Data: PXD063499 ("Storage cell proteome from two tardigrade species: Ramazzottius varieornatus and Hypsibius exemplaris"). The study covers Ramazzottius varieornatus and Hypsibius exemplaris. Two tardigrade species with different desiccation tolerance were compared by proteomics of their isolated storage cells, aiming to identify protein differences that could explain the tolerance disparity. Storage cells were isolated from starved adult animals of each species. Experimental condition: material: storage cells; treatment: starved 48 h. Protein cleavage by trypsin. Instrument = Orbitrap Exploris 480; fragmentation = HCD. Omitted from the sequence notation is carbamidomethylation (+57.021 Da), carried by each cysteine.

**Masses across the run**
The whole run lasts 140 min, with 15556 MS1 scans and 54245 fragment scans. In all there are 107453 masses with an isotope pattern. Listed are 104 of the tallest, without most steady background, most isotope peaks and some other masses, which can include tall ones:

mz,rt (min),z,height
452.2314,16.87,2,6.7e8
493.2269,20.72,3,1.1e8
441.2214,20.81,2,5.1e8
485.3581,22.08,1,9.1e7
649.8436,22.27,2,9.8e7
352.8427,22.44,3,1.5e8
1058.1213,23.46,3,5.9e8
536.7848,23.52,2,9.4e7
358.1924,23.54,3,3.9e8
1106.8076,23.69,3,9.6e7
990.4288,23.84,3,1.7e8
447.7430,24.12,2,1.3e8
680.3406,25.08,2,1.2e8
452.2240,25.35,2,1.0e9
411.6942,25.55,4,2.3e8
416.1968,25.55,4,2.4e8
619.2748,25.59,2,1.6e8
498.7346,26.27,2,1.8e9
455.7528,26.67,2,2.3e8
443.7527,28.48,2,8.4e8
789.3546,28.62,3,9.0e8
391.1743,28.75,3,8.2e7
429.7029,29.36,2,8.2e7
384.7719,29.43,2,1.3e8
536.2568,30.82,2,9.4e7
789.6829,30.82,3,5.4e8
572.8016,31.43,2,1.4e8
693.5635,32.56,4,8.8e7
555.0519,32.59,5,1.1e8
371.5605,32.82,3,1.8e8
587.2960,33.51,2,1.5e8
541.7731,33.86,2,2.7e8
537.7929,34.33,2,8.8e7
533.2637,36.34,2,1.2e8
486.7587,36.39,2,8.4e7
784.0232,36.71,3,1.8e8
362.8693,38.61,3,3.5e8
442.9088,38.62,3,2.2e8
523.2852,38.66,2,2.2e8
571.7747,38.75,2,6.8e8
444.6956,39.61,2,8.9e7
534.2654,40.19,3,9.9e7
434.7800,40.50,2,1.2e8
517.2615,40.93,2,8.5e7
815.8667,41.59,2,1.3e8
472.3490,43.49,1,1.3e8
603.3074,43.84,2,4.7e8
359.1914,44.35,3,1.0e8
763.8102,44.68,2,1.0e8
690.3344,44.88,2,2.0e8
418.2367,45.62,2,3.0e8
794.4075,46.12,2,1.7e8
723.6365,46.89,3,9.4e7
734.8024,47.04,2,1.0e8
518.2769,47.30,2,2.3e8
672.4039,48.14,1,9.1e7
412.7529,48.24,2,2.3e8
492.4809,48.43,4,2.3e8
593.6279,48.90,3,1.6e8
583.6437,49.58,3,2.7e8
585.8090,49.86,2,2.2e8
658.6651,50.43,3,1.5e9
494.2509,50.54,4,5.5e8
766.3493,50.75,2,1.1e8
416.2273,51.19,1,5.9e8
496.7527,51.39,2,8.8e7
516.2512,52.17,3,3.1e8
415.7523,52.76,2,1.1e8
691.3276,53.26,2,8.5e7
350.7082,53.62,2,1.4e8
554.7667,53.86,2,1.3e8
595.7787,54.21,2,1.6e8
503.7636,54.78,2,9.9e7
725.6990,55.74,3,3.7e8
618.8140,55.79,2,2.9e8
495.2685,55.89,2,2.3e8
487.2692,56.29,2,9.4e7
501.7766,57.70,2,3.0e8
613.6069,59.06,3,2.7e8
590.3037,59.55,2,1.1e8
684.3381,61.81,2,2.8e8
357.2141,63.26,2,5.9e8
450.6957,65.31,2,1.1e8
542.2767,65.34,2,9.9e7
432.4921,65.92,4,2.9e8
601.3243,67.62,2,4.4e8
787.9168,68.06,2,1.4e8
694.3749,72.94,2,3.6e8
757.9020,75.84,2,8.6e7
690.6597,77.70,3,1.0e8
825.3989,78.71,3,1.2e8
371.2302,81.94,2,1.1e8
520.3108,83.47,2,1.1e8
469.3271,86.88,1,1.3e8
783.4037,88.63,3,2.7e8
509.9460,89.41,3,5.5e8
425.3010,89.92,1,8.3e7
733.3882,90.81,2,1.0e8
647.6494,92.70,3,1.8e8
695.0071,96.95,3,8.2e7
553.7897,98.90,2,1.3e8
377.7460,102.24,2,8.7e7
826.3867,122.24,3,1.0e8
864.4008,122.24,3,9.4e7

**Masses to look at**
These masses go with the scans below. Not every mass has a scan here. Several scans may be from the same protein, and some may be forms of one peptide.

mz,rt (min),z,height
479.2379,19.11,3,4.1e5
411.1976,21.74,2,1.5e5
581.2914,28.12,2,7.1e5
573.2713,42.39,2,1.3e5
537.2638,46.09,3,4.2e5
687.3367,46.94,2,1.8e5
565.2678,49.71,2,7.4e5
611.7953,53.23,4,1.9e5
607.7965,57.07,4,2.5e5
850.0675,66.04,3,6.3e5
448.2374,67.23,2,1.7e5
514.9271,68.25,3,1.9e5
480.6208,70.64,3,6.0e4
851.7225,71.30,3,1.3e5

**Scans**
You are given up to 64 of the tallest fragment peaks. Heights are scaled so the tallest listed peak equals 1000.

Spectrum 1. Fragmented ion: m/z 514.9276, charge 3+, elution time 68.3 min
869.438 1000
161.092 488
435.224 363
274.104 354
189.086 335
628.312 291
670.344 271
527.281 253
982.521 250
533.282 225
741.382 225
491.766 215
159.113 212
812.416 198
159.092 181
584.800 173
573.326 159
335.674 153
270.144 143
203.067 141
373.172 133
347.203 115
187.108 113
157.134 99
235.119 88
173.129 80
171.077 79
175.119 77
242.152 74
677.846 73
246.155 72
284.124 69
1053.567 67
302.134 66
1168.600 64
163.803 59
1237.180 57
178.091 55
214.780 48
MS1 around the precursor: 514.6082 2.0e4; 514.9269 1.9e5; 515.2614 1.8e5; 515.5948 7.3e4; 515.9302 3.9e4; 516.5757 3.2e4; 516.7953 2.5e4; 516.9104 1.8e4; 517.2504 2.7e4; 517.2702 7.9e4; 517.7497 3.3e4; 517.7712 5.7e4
Call: TSVSDAIGAAHWTAR (secure)
Interpreted peaks: {"869.438": "y8", "161.092": "a2", "435.224": "y8(2+)", "274.104": "internal SDA", "189.086": "b2", "628.312": "y12(2+)", "670.344": "y5", "527.281": "y10(2+)", "982.521": "y9", "533.282": "y4", "741.382": "y6", "491.766": "y9(2+)", "159.113": "internal SV-CO", "812.416": "y7", "159.092": "W immonium", "584.800": "y11(2+)", "335.674": "y5(2+)", "270.144": "b3-H2O", "203.067": "internal SD", "373.172": "internal VSDA", "347.203": "y3", "187.108": "internal SV", "171.077": "b2-H2O", "175.119": "y1", "242.152": "internal AIG", "677.846": "y13(2+)", "246.155": "y2", "284.124": "internal VSD-H2O", "1053.567": "y10", "302.134": "internal VSD", "1168.600": "y11"}

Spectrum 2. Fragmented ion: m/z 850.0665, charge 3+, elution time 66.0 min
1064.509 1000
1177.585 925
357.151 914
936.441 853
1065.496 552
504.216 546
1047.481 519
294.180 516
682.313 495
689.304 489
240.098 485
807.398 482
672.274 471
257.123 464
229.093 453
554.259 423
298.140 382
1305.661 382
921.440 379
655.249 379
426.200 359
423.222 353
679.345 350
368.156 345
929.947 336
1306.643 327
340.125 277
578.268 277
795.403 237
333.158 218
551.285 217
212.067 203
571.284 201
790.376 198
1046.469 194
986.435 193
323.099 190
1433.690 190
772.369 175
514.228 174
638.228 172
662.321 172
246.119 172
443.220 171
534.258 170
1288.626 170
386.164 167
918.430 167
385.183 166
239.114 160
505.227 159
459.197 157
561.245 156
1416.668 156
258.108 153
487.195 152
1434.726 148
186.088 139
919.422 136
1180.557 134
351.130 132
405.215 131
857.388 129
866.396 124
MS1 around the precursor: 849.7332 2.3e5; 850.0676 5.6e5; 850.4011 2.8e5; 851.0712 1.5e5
Call: NNQFGQPAEQQQLQEQQQEFK at M+1 (secure)
Interpreted peaks: {"1064.509": "y8", "1177.585": "y9", "357.151": "b3", "936.441": "y7", "504.216": "b4", "1047.481": "y8-NH3", "294.180": "y2", "682.313": "internal PAEQQQ", "689.304": "b6", "240.098": "internal EQ-H2O", "807.398": "y6", "672.274": "b6-NH3", "257.123": "internal QQ", "229.093": "b2", "554.259": "internal PAEQQ", "298.140": "internal PAE", "1305.661": "y10", "921.440": "y15-NH3(2+)", "426.200": "internal QPAE", "423.222": "y3", "679.345": "y5", "368.156": "internal EQQ-H2O", "929.947": "y15(2+)", "340.125": "b3-NH3", "333.158": "internal QFG", "551.285": "y4", "212.067": "b2-NH3", "790.376": "y6-NH3", "1046.469": "y8-H2O", "986.435": "b9", "1433.690": "y11", "772.369": "y12-H2O(2+)", "514.228": "internal EQQQ", "662.321": "y5-NH3", "534.258": "y4-NH3", "1288.626": "y10-NH3", "386.164": "internal EQQ", "918.430": "y7-H2O", "385.183": "internal QQQ", "561.245": "b5", "1416.668": "y11-NH3", "258.108": "internal EQ", "487.195": "b4-NH3", "186.088": "internal GQ", "919.422": "y7-NH3", "405.215": "y3-H2O", "857.388": "b8"}

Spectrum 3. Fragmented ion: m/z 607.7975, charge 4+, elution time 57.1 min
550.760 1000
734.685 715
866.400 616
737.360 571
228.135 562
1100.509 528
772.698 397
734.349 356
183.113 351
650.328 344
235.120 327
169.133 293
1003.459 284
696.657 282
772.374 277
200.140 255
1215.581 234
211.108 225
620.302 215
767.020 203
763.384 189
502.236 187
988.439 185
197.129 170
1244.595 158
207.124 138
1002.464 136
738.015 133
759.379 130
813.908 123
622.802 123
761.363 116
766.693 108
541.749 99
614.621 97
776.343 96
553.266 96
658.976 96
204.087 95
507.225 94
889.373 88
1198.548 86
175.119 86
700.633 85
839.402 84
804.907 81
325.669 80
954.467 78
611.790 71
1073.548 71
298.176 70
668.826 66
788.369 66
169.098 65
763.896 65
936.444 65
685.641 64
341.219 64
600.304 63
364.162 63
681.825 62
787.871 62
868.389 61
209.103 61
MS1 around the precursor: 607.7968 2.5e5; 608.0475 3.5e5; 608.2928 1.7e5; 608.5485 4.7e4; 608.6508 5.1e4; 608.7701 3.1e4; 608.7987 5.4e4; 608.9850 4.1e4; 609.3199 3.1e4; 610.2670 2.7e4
Call: LNLNDQRPDYVPHESPSQYR (secure)
Interpreted peaks: {"550.760": "y9(2+)", "734.685": "y18(3+) 13C", "866.400": "y7", "737.360": "y6", "228.135": "b2", "1100.509": "y9", "734.349": "y18(3+)", "650.328": "y5", "235.120": "internal PH", "169.133": "internal VP-CO", "1003.459": "y8", "696.657": "y17(3+)", "772.374": "y19(3+)", "200.140": "a2", "211.108": "b2-NH3", "620.302": "y15(3+)", "502.236": "y8(2+)", "197.129": "internal VP", "207.124": "internal PH-CO", "541.749": "y9-H2O(2+)", "553.266": "y4", "175.119": "y1", "325.669": "y5(2+)", "788.369": "y13(2+) 13C", "341.219": "b3", "364.162": "internal PHE", "681.825": "y11(2+)", "787.871": "y13(2+)"}

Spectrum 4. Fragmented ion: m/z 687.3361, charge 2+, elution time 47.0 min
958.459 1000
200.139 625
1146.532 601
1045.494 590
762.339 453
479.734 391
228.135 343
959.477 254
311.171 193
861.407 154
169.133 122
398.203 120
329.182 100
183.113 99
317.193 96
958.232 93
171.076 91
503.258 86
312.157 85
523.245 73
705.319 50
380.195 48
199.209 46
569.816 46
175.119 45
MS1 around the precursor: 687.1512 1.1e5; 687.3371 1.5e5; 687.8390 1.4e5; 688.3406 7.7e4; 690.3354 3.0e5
Call: NLTSPVGSDADAAR (secure)
Interpreted peaks: {"958.459": "y10", "200.139": "a2", "1146.532": "y12", "1045.494": "y11", "762.339": "y8", "479.734": "y10(2+)", "228.135": "b2", "311.171": "b3-H2O", "861.407": "y9", "398.203": "b4-H2O", "329.182": "b3", "317.193": "y3", "503.258": "y5", "312.157": "b3-NH3", "523.245": "y11(2+)", "705.319": "y7", "175.119": "y1"}

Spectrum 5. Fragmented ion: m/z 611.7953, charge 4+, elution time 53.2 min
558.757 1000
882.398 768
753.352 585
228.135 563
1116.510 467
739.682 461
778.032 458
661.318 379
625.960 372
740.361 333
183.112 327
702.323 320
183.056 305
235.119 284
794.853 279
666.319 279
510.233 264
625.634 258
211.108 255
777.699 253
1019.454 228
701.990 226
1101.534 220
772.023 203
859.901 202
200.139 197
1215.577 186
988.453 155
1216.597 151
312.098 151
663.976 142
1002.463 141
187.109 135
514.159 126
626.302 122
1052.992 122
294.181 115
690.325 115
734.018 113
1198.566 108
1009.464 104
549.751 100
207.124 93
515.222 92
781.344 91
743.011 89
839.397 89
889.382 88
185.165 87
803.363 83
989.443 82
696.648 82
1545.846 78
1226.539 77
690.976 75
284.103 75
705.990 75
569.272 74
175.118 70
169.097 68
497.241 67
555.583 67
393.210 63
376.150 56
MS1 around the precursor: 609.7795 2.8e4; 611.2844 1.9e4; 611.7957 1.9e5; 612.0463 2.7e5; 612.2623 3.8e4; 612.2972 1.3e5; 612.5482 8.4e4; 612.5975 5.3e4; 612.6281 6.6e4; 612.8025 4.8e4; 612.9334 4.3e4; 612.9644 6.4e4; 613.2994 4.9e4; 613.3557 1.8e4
Call: unknown

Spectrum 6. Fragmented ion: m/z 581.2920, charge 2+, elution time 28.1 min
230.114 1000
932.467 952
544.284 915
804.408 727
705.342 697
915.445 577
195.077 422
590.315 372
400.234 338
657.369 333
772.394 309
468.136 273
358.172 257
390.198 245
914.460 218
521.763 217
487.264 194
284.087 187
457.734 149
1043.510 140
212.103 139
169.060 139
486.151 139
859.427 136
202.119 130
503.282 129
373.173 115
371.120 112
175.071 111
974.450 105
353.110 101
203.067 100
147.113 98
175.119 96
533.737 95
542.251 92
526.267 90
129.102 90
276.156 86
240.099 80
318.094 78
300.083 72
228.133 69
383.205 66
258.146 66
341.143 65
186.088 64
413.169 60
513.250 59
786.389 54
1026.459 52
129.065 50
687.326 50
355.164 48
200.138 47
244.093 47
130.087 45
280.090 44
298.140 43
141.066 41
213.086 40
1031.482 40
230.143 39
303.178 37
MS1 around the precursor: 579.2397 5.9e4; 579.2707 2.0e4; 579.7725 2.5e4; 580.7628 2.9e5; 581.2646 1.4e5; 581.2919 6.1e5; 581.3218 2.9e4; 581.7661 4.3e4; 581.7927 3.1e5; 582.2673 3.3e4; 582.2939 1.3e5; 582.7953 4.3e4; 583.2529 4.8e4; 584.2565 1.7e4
Call: TQQVDSLNEK (secure)
Interpreted peaks: {"230.114": "b2", "932.467": "y8", "804.408": "y7", "705.342": "y6", "915.445": "y8-NH3", "590.315": "y5", "358.172": "b3", "390.198": "y3", "914.460": "y8-H2O", "521.763": "y9-H2O(2+)", "457.734": "y8-H2O(2+)", "1043.510": "y9-NH3", "212.103": "b2-H2O", "202.119": "a2", "503.282": "y4", "373.173": "y3-NH3", "175.071": "internal DS-CO", "203.067": "internal DS", "147.113": "y1", "129.102": "y1-H2O", "276.156": "y2", "228.133": "internal QV", "258.146": "y2-H2O", "341.143": "b3-NH3", "687.326": "y6-H2O", "200.138": "internal QV-CO", "244.093": "internal NE", "130.087": "y1-NH3", "213.086": "b2-NH3"}

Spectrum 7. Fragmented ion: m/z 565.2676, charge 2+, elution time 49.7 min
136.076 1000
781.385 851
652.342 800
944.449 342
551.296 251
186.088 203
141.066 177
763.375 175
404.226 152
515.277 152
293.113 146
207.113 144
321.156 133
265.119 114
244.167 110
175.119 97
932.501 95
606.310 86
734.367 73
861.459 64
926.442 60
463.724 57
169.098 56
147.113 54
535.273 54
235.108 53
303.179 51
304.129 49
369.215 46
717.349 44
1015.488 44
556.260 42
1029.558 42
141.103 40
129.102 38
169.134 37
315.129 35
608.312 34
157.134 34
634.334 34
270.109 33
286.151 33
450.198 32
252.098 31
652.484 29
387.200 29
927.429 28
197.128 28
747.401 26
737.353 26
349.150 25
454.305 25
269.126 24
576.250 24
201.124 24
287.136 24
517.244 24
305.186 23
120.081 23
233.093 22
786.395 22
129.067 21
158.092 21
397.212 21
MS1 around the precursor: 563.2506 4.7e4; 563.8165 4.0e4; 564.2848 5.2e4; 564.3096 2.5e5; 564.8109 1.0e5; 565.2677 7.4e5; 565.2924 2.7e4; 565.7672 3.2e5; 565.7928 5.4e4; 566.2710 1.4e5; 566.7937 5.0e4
Call: GGAYETFTQR (secure)
Interpreted peaks: {"136.076": "Y immonium", "781.385": "y6", "652.342": "y5", "944.449": "y7", "551.296": "y4", "186.088": "b3", "763.375": "y6-H2O", "404.226": "y3", "293.113": "internal YE", "207.113": "internal AY-CO", "321.156": "a4", "265.119": "internal YE-CO", "175.119": "y1", "926.442": "y7-H2O", "463.724": "y7-H2O(2+)", "235.108": "internal AY", "303.179": "y2", "1015.488": "y8", "556.260": "prec-H2O(2+)", "634.334": "y5-H2O", "286.151": "y2-NH3", "387.200": "y3-NH3", "927.429": "y7-NH3", "349.150": "b4", "120.081": "F immonium", "129.067": "internal GA", "158.092": "a3"}

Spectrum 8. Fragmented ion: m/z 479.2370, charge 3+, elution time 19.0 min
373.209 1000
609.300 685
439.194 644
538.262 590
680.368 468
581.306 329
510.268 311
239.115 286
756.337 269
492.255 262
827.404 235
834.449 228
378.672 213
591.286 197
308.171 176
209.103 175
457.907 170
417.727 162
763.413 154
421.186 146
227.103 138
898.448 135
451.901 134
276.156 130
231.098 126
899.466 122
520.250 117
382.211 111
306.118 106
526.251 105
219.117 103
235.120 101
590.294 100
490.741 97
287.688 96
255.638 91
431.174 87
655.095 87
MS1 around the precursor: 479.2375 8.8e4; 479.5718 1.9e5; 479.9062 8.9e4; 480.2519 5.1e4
Call: HTEAVAM[Oxidation]VAHPEK (secure)
Interpreted peaks: {"373.209": "y3", "609.300": "b6", "439.194": "b4", "538.262": "b5", "680.368": "y6", "581.306": "y5", "510.268": "y4", "239.115": "b2", "756.337": "b7", "492.255": "y4-H2O", "827.404": "y7", "834.449": "y8-CH4SO", "378.672": "b7(2+)", "591.286": "b6-H2O", "308.171": "internal VAH", "209.103": "internal AH", "457.907": "prec-CH4SO(3+)", "763.413": "y7-CH4SO", "421.186": "b4-H2O", "227.103": "internal PE", "898.448": "y8", "276.156": "y2", "231.098": "internal TE", "520.250": "b5-H2O", "235.120": "internal HP", "590.294": "y11-H2O(2+)", "255.638": "y4(2+)"}

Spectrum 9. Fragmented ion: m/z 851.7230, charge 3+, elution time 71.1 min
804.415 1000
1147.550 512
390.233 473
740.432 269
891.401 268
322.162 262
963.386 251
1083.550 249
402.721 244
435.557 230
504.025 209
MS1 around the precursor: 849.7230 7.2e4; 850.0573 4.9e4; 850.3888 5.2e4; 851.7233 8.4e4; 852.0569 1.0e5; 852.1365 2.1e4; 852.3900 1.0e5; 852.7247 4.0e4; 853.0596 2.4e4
Call: GEQNSFNGEISTAADNNPAM[Oxidation]VGSVK (uncertain)
Interpreted peaks: {"1147.550": "y11", "390.233": "y4", "740.432": "y8-CH4SO", "963.386": "b9", "1083.550": "y11-CH4SO", "402.721": "y8(2+)"}

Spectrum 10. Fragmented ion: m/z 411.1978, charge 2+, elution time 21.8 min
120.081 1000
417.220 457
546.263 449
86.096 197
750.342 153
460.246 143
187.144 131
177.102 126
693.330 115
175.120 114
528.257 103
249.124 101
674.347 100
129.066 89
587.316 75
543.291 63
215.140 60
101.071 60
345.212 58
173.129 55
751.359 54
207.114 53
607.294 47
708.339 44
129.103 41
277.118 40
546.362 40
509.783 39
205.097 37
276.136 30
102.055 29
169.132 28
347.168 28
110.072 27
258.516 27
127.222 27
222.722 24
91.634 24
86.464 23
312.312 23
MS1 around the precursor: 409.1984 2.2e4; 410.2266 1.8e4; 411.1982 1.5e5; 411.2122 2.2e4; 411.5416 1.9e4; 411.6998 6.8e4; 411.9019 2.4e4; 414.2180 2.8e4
Call: AGFEGNAR (favoured)
Interpreted peaks: {"120.081": "F immonium", "417.220": "y4", "546.263": "y5", "750.342": "y7", "177.102": "internal GF-CO", "693.330": "y6", "175.120": "y1", "528.257": "y5-H2O", "249.124": "internal FE-CO", "129.066": "b2", "101.071": "a2", "277.118": "internal FE", "205.097": "internal GF", "276.136": "b3", "102.055": "E immonium", "347.168": "y6(2+)"}

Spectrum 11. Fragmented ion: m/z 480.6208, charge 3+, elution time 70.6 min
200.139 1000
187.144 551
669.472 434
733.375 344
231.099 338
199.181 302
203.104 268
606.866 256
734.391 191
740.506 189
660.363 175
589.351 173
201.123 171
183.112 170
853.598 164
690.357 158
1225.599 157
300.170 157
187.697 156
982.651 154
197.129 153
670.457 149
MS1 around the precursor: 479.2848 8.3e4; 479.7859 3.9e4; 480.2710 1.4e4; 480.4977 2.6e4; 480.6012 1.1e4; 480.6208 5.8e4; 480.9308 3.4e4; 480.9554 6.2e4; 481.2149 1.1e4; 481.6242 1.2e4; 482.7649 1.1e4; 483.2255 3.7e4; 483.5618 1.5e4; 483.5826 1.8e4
Call: not identified

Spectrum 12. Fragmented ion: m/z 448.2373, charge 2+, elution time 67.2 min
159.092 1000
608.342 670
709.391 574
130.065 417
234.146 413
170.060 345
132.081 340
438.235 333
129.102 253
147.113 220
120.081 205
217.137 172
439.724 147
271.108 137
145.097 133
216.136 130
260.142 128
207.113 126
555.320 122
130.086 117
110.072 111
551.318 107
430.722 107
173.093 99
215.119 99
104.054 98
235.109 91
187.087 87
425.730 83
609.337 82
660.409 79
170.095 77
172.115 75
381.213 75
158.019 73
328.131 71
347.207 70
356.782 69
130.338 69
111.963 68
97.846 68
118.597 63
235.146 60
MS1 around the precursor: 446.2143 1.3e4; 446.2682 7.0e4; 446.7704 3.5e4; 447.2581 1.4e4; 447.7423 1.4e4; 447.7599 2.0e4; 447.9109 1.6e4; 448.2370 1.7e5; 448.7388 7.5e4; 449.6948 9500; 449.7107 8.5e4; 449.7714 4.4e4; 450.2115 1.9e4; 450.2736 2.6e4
Call: WTGIGFSK (secure)
Interpreted peaks: {"159.092": "W immonium", "608.342": "y6", "709.391": "y7", "234.146": "y2", "438.235": "y4", "129.102": "y1-H2O", "147.113": "y1", "120.081": "F immonium", "439.724": "prec-NH3(2+)", "216.136": "y2-H2O", "260.142": "a2", "207.113": "internal FS-CO", "130.086": "y1-NH3", "551.318": "y5", "235.109": "internal FS", "381.213": "y3"}

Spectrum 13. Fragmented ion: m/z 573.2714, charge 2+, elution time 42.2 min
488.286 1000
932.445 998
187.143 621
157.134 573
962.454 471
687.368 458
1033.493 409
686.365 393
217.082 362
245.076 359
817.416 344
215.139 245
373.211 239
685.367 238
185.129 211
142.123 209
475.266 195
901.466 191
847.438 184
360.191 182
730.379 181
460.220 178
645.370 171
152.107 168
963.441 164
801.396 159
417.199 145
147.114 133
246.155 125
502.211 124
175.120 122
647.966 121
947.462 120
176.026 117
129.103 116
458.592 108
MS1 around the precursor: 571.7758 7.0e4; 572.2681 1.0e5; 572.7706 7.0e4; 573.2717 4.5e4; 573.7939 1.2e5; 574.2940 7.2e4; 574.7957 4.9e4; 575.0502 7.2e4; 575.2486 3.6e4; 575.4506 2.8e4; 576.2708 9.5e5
Call: unidentified

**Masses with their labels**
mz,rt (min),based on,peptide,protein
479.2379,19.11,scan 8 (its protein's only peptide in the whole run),HTEAVAM[Oxidation]VAHPEK,Mitochondrial pyruvate carrier (A0A1D1VCW5) (rests on one peptide)
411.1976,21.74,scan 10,AGFEGNAR (uncertain),"BPTI/Kunitz inhibitor domain-containing protein (A0A1D1VNL6), if the peptide is right"
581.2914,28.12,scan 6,TQQVDSLNEK,BPTI/Kunitz inhibitor domain-containing protein (A0A1D1VNL6)
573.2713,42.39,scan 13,unknown,-
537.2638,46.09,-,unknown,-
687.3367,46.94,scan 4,NLTSPVGSDADAAR,CSC1/OSCA1-like 7TM region domain-containing protein (A0A1D1WBH3)
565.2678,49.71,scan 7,GGAYETFTQR,BPTI/Kunitz inhibitor domain-containing protein (A0A1D1VNL6)
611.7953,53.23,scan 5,unknown,-
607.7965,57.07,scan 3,LNLNDQRPDYVPHESPSQYR,BPTI/Kunitz inhibitor domain-containing protein (A0A1D1VNL6)
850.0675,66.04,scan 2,NNQFGQPAEQQQLQEQQQEFK at M+1,BPTI/Kunitz inhibitor domain-containing protein (A0A1D1VNL6)
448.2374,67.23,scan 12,WTGIGFSK,BPTI/Kunitz inhibitor domain-containing protein (A0A1D1VNL6)
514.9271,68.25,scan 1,TSVSDAIGAAHWTAR,CSC1/OSCA1-like 7TM region domain-containing protein (A0A1D1WBH3)
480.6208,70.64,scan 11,unknown,-
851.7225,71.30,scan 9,GEQNSFNGEISTAADNNPAM[Oxidation]VGSVK (uncertain),"BPTI/Kunitz inhibitor domain-containing protein (A0A1D1VNL6), if the peptide is right"

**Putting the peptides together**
- Scans 1 and 4: 2 peptides of CSC1/OSCA1-like 7TM region domain-containing protein (RvY_19059-1, A0A1D1WBH3). These scans cover residues 400-414 and 796-809 of its 838 residues.
- Scans 2, 3, 6, 7 and 12: 5 peptides of BPTI/Kunitz inhibitor domain-containing protein (RvY_13652-1, A0A1D1VNL6). These scans cover residues 63-82, 270-290, 756-763, 847-856 and 1047-1056 of its 1594 residues. Scans 9 and 10 may belong here too.